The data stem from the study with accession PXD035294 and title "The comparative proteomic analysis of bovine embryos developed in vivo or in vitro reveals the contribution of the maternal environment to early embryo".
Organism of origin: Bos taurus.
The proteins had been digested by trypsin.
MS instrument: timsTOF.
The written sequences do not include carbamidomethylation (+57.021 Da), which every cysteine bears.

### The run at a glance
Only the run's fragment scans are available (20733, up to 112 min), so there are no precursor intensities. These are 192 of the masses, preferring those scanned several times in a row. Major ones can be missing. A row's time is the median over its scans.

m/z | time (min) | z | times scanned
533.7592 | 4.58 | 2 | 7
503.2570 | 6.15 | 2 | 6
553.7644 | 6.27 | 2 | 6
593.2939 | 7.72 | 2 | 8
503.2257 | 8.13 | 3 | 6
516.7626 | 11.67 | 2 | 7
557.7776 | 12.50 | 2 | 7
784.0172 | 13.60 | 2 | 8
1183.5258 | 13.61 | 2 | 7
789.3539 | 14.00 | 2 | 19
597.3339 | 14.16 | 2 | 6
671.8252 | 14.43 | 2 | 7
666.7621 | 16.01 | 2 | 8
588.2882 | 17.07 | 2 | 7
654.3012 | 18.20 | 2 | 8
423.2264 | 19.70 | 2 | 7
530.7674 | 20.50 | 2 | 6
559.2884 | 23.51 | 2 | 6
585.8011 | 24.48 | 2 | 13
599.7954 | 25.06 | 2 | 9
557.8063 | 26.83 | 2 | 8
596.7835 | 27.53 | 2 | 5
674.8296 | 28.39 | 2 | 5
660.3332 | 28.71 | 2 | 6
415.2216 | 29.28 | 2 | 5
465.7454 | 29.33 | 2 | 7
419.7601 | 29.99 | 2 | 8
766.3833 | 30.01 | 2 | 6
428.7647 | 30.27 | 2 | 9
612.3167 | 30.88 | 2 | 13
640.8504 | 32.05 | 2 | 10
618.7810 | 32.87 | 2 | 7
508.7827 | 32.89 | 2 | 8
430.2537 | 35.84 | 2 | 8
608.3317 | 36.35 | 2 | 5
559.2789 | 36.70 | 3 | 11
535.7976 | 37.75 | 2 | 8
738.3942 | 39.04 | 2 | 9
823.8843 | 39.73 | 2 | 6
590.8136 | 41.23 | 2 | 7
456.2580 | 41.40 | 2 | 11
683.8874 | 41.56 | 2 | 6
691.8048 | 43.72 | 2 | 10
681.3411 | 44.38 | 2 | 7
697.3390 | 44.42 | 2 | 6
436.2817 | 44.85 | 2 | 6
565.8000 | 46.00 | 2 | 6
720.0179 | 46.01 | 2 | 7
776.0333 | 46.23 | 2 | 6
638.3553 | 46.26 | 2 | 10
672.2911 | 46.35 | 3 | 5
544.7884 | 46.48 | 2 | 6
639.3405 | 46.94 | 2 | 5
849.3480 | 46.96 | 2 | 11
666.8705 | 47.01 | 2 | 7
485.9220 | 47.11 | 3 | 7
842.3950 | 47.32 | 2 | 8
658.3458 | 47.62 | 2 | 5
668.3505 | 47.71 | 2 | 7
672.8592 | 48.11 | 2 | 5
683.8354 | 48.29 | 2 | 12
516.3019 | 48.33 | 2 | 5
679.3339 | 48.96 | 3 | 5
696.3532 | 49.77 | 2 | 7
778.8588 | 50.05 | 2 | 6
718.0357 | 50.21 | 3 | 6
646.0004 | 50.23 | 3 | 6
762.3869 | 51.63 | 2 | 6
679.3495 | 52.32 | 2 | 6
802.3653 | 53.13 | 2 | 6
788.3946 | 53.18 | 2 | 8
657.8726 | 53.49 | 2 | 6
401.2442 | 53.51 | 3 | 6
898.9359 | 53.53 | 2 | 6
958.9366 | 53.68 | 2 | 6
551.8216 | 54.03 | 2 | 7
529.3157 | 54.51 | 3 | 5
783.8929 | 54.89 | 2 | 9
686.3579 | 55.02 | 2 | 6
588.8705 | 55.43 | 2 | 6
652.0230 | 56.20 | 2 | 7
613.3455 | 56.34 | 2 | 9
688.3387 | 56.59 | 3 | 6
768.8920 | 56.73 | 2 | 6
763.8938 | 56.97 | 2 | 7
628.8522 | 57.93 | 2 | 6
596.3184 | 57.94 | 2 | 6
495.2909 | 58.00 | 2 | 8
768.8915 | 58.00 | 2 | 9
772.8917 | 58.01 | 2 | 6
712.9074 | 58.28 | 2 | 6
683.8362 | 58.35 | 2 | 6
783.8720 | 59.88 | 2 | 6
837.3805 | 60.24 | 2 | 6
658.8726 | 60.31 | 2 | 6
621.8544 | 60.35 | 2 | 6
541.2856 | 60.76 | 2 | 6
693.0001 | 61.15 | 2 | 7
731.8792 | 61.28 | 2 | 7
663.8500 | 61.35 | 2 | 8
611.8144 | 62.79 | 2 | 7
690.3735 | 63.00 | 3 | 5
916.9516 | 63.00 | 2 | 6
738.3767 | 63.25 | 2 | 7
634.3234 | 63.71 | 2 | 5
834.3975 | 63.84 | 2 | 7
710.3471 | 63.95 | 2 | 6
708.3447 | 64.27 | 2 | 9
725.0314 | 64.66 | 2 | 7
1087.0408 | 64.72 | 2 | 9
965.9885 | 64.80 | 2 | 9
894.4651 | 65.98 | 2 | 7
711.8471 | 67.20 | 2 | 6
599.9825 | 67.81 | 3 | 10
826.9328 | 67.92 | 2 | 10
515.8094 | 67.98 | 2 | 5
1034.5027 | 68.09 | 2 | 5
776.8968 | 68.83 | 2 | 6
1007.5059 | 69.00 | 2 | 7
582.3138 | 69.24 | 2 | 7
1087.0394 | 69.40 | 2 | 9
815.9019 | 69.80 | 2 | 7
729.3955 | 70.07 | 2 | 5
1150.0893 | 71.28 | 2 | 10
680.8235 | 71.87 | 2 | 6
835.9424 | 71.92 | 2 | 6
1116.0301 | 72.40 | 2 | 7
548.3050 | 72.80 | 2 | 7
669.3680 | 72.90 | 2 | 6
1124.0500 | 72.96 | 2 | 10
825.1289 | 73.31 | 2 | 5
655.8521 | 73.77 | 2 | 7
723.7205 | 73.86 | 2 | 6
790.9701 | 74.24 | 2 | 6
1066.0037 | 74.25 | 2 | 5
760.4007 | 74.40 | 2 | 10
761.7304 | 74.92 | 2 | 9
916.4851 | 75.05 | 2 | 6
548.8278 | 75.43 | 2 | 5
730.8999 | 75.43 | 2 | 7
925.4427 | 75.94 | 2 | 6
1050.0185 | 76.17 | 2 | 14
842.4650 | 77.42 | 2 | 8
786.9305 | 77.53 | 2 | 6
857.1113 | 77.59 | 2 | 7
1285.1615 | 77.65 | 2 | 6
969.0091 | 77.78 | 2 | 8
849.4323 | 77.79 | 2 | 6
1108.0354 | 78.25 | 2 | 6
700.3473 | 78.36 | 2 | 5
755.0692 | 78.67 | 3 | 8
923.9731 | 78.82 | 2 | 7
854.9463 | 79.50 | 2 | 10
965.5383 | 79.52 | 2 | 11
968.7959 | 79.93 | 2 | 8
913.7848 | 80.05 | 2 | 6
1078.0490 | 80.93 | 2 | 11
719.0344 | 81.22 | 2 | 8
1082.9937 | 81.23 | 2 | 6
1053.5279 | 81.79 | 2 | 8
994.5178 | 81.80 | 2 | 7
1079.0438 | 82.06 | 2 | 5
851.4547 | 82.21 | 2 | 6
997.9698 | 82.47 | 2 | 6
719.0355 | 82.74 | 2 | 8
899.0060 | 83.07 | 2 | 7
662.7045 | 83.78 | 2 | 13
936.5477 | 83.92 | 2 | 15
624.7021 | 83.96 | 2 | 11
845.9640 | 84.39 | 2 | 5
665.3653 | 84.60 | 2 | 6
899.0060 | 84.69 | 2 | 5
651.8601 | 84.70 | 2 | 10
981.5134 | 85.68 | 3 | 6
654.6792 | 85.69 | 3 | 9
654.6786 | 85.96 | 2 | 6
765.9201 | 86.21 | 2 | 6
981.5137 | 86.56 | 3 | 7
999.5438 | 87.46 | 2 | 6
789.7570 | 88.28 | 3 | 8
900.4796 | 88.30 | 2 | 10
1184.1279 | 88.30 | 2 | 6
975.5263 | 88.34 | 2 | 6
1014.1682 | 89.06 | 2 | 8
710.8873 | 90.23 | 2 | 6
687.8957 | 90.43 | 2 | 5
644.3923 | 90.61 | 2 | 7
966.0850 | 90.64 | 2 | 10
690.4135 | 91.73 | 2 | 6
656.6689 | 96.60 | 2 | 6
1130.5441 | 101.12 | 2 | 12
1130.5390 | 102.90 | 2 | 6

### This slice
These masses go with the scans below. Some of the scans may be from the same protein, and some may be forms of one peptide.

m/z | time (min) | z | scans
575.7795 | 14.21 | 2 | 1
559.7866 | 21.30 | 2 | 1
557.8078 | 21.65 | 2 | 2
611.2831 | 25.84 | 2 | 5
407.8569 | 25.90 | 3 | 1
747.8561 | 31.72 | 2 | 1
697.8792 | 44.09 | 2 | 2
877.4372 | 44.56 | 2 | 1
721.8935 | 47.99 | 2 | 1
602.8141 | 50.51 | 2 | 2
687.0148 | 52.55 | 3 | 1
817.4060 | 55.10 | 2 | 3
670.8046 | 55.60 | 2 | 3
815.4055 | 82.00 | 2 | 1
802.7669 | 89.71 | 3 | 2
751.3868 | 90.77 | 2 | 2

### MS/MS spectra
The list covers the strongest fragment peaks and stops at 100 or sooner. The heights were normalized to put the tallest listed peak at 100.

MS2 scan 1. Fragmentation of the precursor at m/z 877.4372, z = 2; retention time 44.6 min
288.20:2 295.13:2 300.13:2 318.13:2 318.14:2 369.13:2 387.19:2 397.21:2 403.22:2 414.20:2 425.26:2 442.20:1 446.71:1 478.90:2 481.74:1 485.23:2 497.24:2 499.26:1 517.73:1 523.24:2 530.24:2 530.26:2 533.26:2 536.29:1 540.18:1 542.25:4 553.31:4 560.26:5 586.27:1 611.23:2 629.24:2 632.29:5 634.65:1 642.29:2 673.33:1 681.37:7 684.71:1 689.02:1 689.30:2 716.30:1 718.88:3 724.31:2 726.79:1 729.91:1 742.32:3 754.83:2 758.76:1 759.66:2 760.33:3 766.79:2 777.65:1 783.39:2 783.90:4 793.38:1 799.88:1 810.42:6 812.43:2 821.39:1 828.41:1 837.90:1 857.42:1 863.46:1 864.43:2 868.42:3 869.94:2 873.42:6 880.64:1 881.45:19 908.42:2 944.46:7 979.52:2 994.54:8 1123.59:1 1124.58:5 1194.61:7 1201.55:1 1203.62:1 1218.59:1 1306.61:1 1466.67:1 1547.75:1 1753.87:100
Peak annotations: 1753.87 -> precursor+, 881.45 -> y7+, 994.54 -> y8+, 944.46 -> b9+, 681.37 -> y5+, 1194.61 -> y10+, 810.42 -> y6+, 873.42 -> b8+, 560.26 -> b5+, 553.31 -> y4+, 542.25 -> b5-H2O+, 742.32 -> b7-H2O+, 718.88 -> y12++, 868.42 -> precursor-H2O++, 760.33 -> b7+, 318.13 -> b3+, 783.39 -> y13++, 425.26 -> y3+, 288.20 -> y2+, 864.43 -> y7-NH3+, 793.38 -> y6-NH3+, 1201.55 -> b11+, 863.46 -> y7-H2O+, 1306.61 -> y11-NH3+, 1466.67 -> b13+, 536.29 -> y4-NH3+, 1123.59 -> y9+, 1547.75 -> y13-H2O+
Possible identities:
  TSELEAELAEQQHLR: 0.99
Source protein: Huntingtin-interacting protein 1 (HIP1, F1MWF0)

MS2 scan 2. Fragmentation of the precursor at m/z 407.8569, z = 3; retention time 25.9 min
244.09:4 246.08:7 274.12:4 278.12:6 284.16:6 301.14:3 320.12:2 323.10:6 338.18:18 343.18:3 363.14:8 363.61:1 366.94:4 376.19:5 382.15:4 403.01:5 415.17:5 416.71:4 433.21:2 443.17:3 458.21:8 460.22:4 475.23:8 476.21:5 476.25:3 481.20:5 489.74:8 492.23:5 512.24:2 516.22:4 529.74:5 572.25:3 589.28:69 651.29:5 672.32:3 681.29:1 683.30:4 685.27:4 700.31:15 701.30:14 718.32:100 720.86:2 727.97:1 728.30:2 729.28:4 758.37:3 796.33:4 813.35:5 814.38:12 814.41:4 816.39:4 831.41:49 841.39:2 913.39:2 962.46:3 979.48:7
Peak annotations: 718.32 -> y5+, 589.28 -> y4+, 831.41 -> y6+, 338.18 -> y2+, 700.31 -> y5-H2O+, 701.30 -> y5-NH3+, 814.38 -> y6-NH3+, 458.21 -> y3-NH3+, 475.23 -> y3+, 489.74 -> y7++, 415.17 -> internal-NHY, 244.09 -> b3+, 572.25 -> y4-NH3+, 433.21 -> internal-GDFL
Possible identities:
  AGDFLENHYR: 0.99
Source protein: Complement C3 (C3, Q2UVX4)

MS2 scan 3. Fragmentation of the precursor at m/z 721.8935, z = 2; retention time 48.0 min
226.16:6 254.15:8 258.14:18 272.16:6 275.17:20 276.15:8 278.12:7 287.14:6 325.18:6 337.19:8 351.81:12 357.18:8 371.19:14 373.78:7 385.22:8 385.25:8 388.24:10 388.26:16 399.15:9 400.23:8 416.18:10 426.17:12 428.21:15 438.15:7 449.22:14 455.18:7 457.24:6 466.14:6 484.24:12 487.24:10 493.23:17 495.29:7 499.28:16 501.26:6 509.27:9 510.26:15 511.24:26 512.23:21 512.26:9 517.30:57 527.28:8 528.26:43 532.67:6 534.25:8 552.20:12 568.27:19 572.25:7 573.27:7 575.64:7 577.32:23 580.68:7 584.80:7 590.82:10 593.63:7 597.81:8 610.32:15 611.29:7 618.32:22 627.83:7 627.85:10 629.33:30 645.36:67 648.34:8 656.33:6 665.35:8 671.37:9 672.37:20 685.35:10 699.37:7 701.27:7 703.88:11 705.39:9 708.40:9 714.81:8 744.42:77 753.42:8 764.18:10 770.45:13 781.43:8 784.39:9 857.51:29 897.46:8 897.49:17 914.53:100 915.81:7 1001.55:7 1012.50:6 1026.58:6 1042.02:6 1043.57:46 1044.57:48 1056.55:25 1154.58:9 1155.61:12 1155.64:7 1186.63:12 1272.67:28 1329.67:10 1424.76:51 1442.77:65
Peak annotations: 914.53 -> y8+, 744.42 -> y6+, 645.36 -> y5+, 517.30 -> y4+, 1044.57 -> y9+ isotope, 1043.57 -> y9+, 857.51 -> y7+, 1272.67 -> y11+, 577.32 -> y10-H2O++, 512.23 -> b5-NH3+, 275.17 -> y2+, 568.27 -> b6-H2O+, 258.14 -> y2-NH3+, 388.26 -> y3+, 499.28 -> y4-H2O+, 371.19 -> internal-QEL, 416.18 -> internal-GTQE, 1154.58 -> y10-NH3+, 671.37 -> a7+, 665.35 -> y12++, 357.18 -> internal-VQE, 254.15 -> b3-H2O+, 627.83 -> y11-H2O++, 699.37 -> b7+, 287.14 -> internal-GTQ, 272.16 -> b3+
Possible identities:
  LGTQEGLVQELQK: 0.99
Source protein: Kinesin-like protein (KIFC1, A0AAA9SUF6)

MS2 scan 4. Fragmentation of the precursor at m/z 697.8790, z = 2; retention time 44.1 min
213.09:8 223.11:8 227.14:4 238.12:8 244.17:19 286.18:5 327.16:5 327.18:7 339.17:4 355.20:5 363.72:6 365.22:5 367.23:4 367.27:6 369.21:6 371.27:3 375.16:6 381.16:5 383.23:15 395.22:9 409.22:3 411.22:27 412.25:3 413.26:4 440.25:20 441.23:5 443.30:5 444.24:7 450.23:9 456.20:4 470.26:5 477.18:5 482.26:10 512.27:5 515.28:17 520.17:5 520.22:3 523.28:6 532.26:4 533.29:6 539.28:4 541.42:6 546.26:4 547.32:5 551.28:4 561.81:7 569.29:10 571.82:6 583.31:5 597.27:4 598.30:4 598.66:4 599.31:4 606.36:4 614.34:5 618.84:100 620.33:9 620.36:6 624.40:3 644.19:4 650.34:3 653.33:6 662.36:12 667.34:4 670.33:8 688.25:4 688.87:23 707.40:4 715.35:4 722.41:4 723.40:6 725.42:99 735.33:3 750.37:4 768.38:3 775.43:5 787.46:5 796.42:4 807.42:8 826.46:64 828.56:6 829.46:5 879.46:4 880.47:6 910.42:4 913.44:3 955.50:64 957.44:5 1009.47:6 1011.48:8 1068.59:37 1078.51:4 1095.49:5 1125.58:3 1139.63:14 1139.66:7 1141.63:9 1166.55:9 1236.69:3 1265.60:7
Peak annotations: 618.84 -> y12++, 725.42 -> y7+, 826.46 -> y8+, 955.50 -> y9+, 1068.59 -> y10+, 411.22 -> internal-PALE, 688.87 -> precursor-H2O++, 440.25 -> b5+, 244.17 -> y2+, 515.28 -> y5+, 383.23 -> internal-TPIA, 1139.63 -> y11+, 662.36 -> y13++, 569.29 -> b6+, 670.33 -> b7+, 238.12 -> b3-H2O+, 561.81 -> y11-NH3++, 444.24 -> y4+, 880.47 -> b9+, 327.16 -> b4+, 512.27 -> internal-PALET, 441.23 -> internal-LETP, 355.20 -> y3-H2O+, 551.28 -> b6-H2O+, 707.40 -> y7-H2O+, 227.14 -> y2-NH3+, 412.25 -> a5+, 1236.69 -> y12+
Possible identities:
  ASPALETPIAAEPK: 0.99
Source protein: Ribosomal L1 domain-containing protein 1 (RSL1D1, A4FV97)

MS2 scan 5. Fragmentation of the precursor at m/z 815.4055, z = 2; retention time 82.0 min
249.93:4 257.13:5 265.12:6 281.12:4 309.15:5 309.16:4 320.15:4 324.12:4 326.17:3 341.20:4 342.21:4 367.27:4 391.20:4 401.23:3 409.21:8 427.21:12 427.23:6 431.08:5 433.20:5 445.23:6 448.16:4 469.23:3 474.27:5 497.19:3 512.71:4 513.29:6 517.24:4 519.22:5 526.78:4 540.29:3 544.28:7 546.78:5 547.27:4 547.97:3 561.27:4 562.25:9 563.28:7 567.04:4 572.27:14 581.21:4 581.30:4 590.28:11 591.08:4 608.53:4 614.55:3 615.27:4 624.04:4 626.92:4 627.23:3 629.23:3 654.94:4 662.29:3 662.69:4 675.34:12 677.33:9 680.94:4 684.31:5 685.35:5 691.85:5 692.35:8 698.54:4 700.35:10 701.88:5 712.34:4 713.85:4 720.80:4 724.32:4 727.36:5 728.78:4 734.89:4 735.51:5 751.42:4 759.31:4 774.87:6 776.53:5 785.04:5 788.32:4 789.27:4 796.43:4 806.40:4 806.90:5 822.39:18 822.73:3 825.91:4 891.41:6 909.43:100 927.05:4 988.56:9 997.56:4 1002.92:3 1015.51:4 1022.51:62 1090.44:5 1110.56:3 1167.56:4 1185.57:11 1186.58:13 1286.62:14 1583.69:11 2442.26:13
Peak annotations: 909.43 -> y7+, 1022.51 -> y8+, 822.39 -> y6+, 1286.62 -> y10+, 1186.58 -> y9+ isotope, 427.21 -> b4-H2O+, 675.34 -> y5+, 1185.57 -> y9+, 590.28 -> b5-H2O+, 700.35 -> y11++, 562.25 -> y4+, 692.35 -> y11-NH3++ isotope, 445.23 -> b4+, 891.41 -> y7-H2O+, 265.12 -> internal-TY, 806.90 -> precursor-NH3++, 433.20 -> y3+, 691.85 -> y11-NH3++, 1167.56 -> y9-H2O+, 806.40 -> precursor-H2O++, 326.17 -> b3-H2O+
Possible identities:
  ETLTYLSFLEEER: 0.99
Source protein: Huntingtin-interacting protein 1 (HIP1, F1MWF0)

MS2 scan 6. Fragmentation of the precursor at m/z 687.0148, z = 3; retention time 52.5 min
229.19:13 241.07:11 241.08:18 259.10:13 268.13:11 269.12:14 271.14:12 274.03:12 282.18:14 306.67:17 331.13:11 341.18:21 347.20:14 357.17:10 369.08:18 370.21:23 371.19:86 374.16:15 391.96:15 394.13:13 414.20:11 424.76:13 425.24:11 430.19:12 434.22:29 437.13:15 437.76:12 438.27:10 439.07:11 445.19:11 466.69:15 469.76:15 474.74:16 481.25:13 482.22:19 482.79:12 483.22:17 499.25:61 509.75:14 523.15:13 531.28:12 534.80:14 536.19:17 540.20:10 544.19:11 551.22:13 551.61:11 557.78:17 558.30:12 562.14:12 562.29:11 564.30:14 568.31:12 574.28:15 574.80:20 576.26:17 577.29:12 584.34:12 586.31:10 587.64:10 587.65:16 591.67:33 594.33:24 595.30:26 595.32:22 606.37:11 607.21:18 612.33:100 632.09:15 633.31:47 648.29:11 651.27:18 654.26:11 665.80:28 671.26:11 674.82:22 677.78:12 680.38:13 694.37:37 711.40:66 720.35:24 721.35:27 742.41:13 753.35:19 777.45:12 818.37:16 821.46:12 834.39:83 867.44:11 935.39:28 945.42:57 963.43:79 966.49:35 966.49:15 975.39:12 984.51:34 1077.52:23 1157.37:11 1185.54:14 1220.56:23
Peak annotations: 612.33 -> b5+, 371.19 -> b3+, 834.39 -> y8+, 963.43 -> y9+, 711.40 -> b6+, 499.25 -> b4+, 945.42 -> y9-H2O+, 633.31 -> y6+, 694.37 -> b6-NH3+, 434.22 -> y4+, 595.30 -> b5-NH3+, 594.33 -> b5-H2O+, 720.35 -> y7+, 1220.56 -> y12+, 674.82 -> y13++, 482.22 -> y9++, 241.08 -> b2-NH3+, 966.49 -> b9-NH3+, 821.46 -> b7-H2O+, 584.34 -> a5+, 562.29 -> y5+
Possible identities:
  QELQIVQGSLENSAQSEAK: 0.99
Source protein: Huntingtin-interacting protein 1 (HIP1, F1MWF0)

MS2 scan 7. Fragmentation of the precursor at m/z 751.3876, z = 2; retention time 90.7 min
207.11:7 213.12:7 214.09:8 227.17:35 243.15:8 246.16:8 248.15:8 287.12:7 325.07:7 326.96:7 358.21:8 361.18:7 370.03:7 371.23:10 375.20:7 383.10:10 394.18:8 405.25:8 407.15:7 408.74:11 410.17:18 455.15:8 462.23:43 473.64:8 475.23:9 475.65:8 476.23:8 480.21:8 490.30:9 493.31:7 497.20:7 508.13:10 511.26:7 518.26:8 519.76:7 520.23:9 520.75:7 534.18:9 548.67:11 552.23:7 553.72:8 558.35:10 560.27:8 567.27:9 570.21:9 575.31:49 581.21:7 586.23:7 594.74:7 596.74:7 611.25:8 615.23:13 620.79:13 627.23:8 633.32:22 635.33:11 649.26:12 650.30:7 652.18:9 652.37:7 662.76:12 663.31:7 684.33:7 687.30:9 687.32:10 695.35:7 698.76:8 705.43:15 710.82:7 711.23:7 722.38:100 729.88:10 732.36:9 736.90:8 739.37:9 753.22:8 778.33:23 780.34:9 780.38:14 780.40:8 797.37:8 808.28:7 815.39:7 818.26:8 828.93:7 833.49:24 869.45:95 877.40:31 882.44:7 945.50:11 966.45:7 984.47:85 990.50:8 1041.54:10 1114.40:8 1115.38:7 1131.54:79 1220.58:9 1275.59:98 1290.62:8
Peak annotations: 722.38 -> y6+, 1275.59 -> y11+, 869.45 -> y7+, 984.47 -> y8+, 1131.54 -> y9+, 575.31 -> y5+, 462.23 -> y4+, 227.17 -> b2+, 633.32 -> b6+, 410.17 -> internal-FDF, 371.23 -> b4+, 246.16 -> y2+, 780.40 -> b7+, 361.18 -> y3+, 497.20 -> internal-SFDF, 966.45 -> y8-H2O+, 407.15 -> internal-GSFD
Possible identities:
  LLGSFDFFITDAR: 0.99
Source protein: Ribosomal L1 domain-containing protein 1 (RSL1D1, A4FV97)

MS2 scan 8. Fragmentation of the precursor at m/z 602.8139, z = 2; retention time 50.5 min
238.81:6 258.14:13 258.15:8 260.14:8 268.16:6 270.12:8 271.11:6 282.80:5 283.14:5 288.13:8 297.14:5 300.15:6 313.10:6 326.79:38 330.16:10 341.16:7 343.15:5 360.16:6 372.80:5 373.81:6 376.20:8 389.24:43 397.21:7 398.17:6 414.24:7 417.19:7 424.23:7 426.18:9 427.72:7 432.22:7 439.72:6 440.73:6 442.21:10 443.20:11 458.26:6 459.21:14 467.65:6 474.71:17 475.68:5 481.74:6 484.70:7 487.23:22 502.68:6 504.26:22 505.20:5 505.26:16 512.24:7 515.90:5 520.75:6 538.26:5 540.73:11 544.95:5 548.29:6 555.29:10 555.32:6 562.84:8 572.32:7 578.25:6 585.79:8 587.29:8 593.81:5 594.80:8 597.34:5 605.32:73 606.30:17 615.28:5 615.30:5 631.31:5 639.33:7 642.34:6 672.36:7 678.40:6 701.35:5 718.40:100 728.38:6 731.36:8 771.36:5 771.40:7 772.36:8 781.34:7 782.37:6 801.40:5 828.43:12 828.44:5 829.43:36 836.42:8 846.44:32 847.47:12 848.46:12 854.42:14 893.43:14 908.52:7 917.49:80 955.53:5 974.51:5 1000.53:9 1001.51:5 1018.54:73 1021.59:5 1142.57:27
Peak annotations: 718.40 -> y6+, 917.49 -> y8+, 1018.54 -> y9+, 605.32 -> y5+, 389.24 -> y3+, 829.43 -> y7-NH3+, 846.44 -> y7+, 487.23 -> b4+, 504.26 -> y4+, 459.21 -> internal-TDLE, 258.14 -> y2-H2O+, 1000.53 -> y9-H2O+, 288.13 -> b2+, 270.12 -> b2-H2O+, 260.14 -> a2+, 587.29 -> y5-H2O+, 341.16 -> b3-H2O+, 593.81 -> precursor-H2O++, 828.44 -> y7-H2O+, 1001.51 -> y9-NH3+, 701.35 -> b6+
Possible identities:
  WTAQITDLEK: 0.99
Source protein: Huntingtin-interacting protein 1 (HIP1, F1MWF0)

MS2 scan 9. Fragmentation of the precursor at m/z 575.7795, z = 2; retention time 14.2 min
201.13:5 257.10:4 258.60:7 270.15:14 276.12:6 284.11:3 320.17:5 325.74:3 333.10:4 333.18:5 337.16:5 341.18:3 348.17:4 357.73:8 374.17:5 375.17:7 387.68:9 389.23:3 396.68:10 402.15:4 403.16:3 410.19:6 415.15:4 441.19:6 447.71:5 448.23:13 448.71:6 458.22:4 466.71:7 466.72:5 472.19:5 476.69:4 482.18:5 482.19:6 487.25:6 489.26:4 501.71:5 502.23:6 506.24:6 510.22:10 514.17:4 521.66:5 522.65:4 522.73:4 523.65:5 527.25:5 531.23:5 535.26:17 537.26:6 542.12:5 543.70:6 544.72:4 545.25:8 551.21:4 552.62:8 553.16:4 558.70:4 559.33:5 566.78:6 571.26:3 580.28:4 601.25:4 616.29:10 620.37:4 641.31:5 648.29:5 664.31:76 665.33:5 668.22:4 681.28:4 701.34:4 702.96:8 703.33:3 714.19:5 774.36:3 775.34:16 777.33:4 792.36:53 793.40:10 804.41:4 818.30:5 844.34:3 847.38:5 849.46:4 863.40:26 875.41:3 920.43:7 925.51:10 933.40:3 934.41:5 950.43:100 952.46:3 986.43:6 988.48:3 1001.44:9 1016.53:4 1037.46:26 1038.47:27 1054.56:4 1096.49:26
Peak annotations: 950.43 -> y8+, 664.31 -> y5+, 792.36 -> y6+, 1038.47 -> y9+ isotope, 1037.46 -> y9+, 863.40 -> y7+, 535.26 -> y4+, 775.34 -> y6-NH3+, 270.15 -> b3-H2O+, 448.23 -> y3+, 616.29 -> b6+, 396.68 -> y6++, 387.68 -> y6-H2O++, 466.71 -> y8-H2O++, 487.25 -> b5+, 566.78 -> precursor-H2O++, 374.17 -> internal-SSAQ, 458.22 -> internal-QESI, 703.33 -> b7+, 341.18 -> b4-H2O+, 774.36 -> y6-H2O+, 933.40 -> y8-NH3+
Possible identities:
  LSSAQESICR: 0.99
Source protein: Huntingtin-interacting protein 1 (HIP1, F1MWF0)

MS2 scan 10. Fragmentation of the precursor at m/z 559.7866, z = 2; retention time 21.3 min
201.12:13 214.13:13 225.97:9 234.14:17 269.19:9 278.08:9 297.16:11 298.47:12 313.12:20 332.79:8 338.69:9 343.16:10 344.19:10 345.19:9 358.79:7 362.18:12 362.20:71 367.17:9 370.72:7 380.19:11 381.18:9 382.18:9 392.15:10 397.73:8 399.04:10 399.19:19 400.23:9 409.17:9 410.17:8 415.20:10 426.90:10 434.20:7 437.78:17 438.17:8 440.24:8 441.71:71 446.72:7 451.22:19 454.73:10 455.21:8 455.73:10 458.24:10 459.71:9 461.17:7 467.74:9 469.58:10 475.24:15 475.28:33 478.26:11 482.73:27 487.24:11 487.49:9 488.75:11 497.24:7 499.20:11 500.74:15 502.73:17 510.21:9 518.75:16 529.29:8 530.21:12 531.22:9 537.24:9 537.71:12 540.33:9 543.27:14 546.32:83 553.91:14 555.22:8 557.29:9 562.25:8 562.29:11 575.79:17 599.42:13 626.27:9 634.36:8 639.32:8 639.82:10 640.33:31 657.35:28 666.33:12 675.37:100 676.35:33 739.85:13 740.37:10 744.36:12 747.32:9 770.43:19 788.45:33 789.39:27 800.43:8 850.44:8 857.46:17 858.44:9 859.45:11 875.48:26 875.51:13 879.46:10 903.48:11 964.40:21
Peak annotations: 675.37 -> y6+, 546.32 -> y5+, 362.20 -> y3+, 475.28 -> y4+, 788.45 -> y7+, 657.35 -> y6-H2O+, 875.48 -> y8+, 313.12 -> b3-H2O+, 770.43 -> y7-H2O+, 234.14 -> y2+, 344.19 -> y3-H2O+, 626.27 -> b6-H2O+, 858.44 -> y8-NH3+, 529.29 -> y5-NH3+
Possible identities:
  ENSLEAIQSK: 0.99
Source protein: CAP-Gly domain containing linker protein 1 (CLIP1, A0A3Q1MMB2)

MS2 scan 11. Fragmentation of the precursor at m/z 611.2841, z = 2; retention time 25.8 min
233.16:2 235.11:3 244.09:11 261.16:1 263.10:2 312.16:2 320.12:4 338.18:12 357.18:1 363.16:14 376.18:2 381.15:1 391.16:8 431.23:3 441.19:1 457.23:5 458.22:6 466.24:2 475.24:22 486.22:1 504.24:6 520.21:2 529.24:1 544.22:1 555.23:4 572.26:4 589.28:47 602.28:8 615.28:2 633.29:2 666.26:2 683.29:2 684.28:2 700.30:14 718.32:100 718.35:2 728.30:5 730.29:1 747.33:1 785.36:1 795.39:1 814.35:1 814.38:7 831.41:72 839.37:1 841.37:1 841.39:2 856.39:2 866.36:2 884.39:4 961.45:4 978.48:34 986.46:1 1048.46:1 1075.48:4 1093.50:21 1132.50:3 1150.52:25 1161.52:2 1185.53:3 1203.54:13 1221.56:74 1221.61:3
Same neutral mass as scan 2, at another charge and at about the same time. Recurring here: scan 2's b3+, y2+, y3+, y4+, y5+ and y6+.
Peak annotations: 718.32 -> y5+, 1221.56 -> precursor+, 831.41 -> y6+, 589.28 -> y4+, 978.48 -> y7+, 1150.52 -> y9+, 475.24 -> y3+, 1093.50 -> y8+, 363.16 -> a4+, 338.18 -> y2+, 244.09 -> b3+, 391.16 -> b4+, 602.28 -> precursor-H2O++, 814.38 -> y6-NH3+, 458.22 -> y3-NH3+, 504.24 -> b5+, 572.26 -> y4-NH3+, 884.39 -> b8+, 320.12 -> internal-GDF, 961.45 -> y7-NH3+, 1132.50 -> y9-H2O+, 263.10 -> internal-DF, 856.39 -> a8+, 233.16 -> internal-FL-CO, 376.18 -> internal-DFL, 633.29 -> b6+, 615.28 -> b6-H2O+, 381.15 -> internal-ENH, 357.18 -> internal-LEN, 747.33 -> b7+, 544.22 -> internal-ENHY, 261.16 -> internal-FL
Possible identities:
  AGDFLENHYR: 0.99
Source protein: Complement C3 (C3, Q2UVX4)

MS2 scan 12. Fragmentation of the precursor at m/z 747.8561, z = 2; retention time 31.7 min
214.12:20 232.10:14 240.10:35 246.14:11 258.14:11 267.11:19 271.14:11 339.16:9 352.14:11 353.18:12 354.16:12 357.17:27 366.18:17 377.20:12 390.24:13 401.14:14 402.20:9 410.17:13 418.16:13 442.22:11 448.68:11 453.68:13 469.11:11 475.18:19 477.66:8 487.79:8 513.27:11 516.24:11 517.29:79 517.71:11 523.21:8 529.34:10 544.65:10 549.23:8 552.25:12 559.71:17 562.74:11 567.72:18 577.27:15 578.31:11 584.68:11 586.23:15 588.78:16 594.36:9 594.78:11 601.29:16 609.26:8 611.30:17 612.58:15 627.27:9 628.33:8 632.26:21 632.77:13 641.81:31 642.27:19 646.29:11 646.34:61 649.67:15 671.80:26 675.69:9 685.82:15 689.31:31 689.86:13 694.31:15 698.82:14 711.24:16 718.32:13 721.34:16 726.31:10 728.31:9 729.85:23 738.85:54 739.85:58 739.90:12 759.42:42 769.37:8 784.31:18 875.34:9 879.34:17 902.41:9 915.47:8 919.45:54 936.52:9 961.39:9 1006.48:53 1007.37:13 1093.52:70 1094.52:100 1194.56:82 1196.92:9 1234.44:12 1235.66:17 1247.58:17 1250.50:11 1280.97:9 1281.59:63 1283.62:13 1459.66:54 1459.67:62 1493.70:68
Peak annotations: 1194.56 -> y10+, 517.29 -> y4+, 1093.52 -> y9+, 1281.59 -> y11+, 646.34 -> y5+, 738.85 -> precursor-H2O++, 919.45 -> y7+, 1006.48 -> y8+, 759.42 -> y6+, 689.31 -> y12-H2O++, 214.12 -> b2+, 588.78 -> y10-H2O++, 258.14 -> y2-H2O+, 402.20 -> b4+, 961.39 -> b9-NH3+, 628.33 -> y5-H2O+
Possible identities:
  VNSTSSCIEQLEK: 0.99
Source protein: Huntingtin-interacting protein 1 (HIP1, F1MWF0)

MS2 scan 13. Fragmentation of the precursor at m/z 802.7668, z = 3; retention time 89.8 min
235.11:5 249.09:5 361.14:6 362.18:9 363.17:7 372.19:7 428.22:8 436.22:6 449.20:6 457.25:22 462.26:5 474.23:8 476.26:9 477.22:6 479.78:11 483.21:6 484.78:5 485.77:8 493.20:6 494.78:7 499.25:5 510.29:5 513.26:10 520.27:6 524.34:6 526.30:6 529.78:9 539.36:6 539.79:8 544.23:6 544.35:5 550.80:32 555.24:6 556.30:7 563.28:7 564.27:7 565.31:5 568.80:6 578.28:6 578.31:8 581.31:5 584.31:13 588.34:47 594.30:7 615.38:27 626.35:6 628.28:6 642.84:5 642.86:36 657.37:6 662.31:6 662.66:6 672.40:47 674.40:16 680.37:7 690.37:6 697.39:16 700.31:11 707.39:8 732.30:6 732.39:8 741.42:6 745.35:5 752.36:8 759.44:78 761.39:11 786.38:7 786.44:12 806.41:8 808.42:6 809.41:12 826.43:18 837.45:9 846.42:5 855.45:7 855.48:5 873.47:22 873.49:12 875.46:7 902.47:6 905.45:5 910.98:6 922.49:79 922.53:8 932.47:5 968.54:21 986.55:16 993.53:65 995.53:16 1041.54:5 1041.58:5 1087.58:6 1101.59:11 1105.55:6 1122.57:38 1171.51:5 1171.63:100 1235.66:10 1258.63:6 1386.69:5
Peak annotations: 1171.63 -> b11+, 922.49 -> y9+, 759.44 -> y8+, 993.53 -> y10+, 588.34 -> b5+, 672.40 -> y7+, 1122.57 -> y11+, 615.38 -> y6+, 873.47 -> b8+, 457.25 -> b4-H2O+, 968.54 -> b9-H2O+, 986.55 -> b9+, 786.44 -> b7+, 1235.66 -> y12+, 513.26 -> internal-PTSIN, 855.45 -> b8-H2O+, 1105.55 -> y11-NH3+, 741.42 -> y8-H2O+, 524.34 -> b5-CH4SO+, 249.09 -> internal-TM[Oxidation], 235.11 -> internal-AY, 544.35 -> y5+
Possible identities:
  IITM[Oxidation]LPTSINAIEAYSGANGILK: 0.99
Source protein: 3-hydroxyisobutyrate dehydrogenase, mitochondrial (HIBADH, Q2HJD7)

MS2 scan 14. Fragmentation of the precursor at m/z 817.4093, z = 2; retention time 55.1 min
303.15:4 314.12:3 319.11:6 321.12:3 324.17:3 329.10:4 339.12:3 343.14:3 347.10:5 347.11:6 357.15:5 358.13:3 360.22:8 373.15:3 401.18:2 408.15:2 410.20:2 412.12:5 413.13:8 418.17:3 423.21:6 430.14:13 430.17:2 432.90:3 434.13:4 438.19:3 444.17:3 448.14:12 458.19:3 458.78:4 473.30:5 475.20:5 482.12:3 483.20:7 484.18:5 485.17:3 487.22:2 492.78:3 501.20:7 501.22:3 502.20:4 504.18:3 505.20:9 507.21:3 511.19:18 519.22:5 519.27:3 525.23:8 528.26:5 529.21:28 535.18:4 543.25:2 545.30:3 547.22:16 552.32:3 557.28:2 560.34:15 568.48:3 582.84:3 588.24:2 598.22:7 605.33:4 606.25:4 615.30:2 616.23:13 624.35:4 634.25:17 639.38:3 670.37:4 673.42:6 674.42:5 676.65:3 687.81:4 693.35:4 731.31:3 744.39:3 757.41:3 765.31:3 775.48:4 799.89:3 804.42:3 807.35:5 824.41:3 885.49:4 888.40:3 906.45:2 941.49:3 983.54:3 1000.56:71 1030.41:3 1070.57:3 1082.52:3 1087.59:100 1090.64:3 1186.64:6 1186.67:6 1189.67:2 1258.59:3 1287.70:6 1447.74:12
Peak annotations: 1087.59 -> y10+, 1000.56 -> y9+, 529.21 -> b5-H2O+, 634.25 -> b6+, 547.22 -> b5+, 560.34 -> y5+, 430.14 -> b4-H2O+, 616.23 -> b6-H2O+, 448.14 -> b4+, 1447.74 -> y13+, 360.22 -> y3+, 1186.67 -> y11+, 673.42 -> y6+, 319.11 -> a3+, 1287.70 -> y12+, 473.30 -> y4+, 528.26 -> internal-PETIS, 347.10 -> b3+, 606.25 -> a6+, 885.49 -> y8-H2O+, 329.10 -> b3-H2O+, 1070.57 -> y10-NH3+, 731.31 -> b7+, 418.17 -> internal-GCTV, 983.54 -> y9-NH3+
Possible identities:
  EGCTVSPETISLNVK: 0.99
Source protein: Dynamin-like GTPase OPA1, mitochondrial (OPA1, A0A3Q1LJL3)

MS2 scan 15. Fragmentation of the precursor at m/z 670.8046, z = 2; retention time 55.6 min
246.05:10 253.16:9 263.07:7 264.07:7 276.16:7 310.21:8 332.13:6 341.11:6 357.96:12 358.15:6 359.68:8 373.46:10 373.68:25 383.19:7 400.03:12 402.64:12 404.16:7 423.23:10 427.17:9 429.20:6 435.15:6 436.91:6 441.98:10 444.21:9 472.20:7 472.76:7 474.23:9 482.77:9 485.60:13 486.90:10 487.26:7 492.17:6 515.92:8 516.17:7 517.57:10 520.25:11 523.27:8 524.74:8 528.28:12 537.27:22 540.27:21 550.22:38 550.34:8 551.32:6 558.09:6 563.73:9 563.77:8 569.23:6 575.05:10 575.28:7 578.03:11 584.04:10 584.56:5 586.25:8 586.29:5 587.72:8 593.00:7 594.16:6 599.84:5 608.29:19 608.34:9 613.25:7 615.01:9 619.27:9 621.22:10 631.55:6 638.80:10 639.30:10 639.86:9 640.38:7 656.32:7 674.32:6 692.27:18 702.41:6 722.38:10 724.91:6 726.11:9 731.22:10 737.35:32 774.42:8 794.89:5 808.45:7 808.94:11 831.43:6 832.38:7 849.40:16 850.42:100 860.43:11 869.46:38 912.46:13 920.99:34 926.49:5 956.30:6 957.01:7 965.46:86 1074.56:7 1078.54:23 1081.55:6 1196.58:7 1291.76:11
Peak annotations: 850.42 -> y7+, 965.46 -> y8+, 737.35 -> y6+, 1078.54 -> y9+, 537.27 -> y4+, 608.29 -> y5+, 520.25 -> y4-NH3+, 423.23 -> y3+, 474.23 -> y8-H2O++, 586.25 -> b5-H2O+, 276.16 -> y2+, 263.07 -> b2+, 429.20 -> internal-DLEA
Possible identities:
  DM[Oxidation]IDLEANFEK: 0.99
Source protein: V-type proton ATPase 116 kDa subunit a 1 (ATP6V0A1, Q29466)

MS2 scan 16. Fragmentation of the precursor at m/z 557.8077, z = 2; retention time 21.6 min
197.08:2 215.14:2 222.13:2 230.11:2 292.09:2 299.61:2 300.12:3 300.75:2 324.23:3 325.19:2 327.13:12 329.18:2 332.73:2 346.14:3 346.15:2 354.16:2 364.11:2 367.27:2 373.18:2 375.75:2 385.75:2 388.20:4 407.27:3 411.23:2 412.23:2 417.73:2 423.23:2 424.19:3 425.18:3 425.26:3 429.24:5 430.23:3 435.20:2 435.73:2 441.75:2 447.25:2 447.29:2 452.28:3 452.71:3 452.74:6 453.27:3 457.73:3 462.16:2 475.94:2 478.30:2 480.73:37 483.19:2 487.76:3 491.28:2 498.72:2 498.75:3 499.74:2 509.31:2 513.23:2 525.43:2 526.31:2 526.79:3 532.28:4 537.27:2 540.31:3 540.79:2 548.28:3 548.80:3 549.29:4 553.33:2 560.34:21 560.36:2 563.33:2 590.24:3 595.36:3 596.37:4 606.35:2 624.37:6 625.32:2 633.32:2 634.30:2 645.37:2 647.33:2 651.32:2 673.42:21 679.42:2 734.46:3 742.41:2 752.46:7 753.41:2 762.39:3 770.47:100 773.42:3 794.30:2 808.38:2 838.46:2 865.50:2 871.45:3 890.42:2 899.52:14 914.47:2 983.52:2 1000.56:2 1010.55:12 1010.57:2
Peak annotations: 770.47 -> y7+, 673.42 -> y6+, 560.34 -> y5+, 899.52 -> y8+, 327.13 -> b3-H2O+, 752.46 -> y7-H2O+, 624.37 -> internal-PLIQTA, 429.24 -> y4-H2O+, 549.29 -> precursor-NH3++, 430.23 -> y4-NH3+, 453.27 -> internal-EPLI, 452.28 -> internal-PLIQ, 548.80 -> precursor-H2O++, 230.11 -> internal-QT, 441.75 -> y8-NH3++, 553.33 -> internal-PLIQT, 1000.56 -> y9+, 651.32 -> b6-NH3+, 983.52 -> y9-NH3+, 537.27 -> b5-H2O+
Possible identities:
  NTEPLIQTAK: 0.99
Source protein: T-complex protein 1 subunit epsilon (CCT5, F1MWD3)

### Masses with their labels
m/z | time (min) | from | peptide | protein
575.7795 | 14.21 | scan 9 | LSSAQESICR | HIP1
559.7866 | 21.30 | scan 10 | ENSLEAIQSK | CLIP1
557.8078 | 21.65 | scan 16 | NTEPLIQTAK | CCT5
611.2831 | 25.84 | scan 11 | AGDFLENHYR | C3
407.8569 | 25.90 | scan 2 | AGDFLENHYR | C3
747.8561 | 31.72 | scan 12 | VNSTSSCIEQLEK | HIP1
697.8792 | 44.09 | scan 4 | ASPALETPIAAEPK | RSL1D1
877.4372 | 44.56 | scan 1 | TSELEAELAEQQHLR | HIP1
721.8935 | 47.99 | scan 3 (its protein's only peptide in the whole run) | LGTQEGLVQELQK | KIFC1 (rests on one peptide)
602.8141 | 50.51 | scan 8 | WTAQITDLEK | HIP1
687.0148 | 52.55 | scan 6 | QELQIVQGSLENSAQSEAK | HIP1
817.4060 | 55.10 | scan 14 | EGCTVSPETISLNVK | OPA1
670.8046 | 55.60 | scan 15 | DM[Oxidation]IDLEANFEK | ATP6V0A1
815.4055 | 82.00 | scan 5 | ETLTYLSFLEEER | HIP1
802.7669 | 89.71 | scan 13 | IITM[Oxidation]LPTSINAIEAYSGANGILK | HIBADH
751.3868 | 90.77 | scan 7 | LLGSFDFFITDAR | RSL1D1

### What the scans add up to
- Scans 1, 5, 6, 8, 9 and 12: 6 peptides of Huntingtin-interacting protein 1 (HIP1, F1MWF0). These scans cover residues 410-424, 548-576, 606-615, 662-674 and 732-744 of its 1038 residues.
- Scans 4 and 7: 2 peptides of Ribosomal L1 domain-containing protein 1 (RSL1D1, A4FV97). These scans cover residues 146-158 and 401-414 of its 482 residues.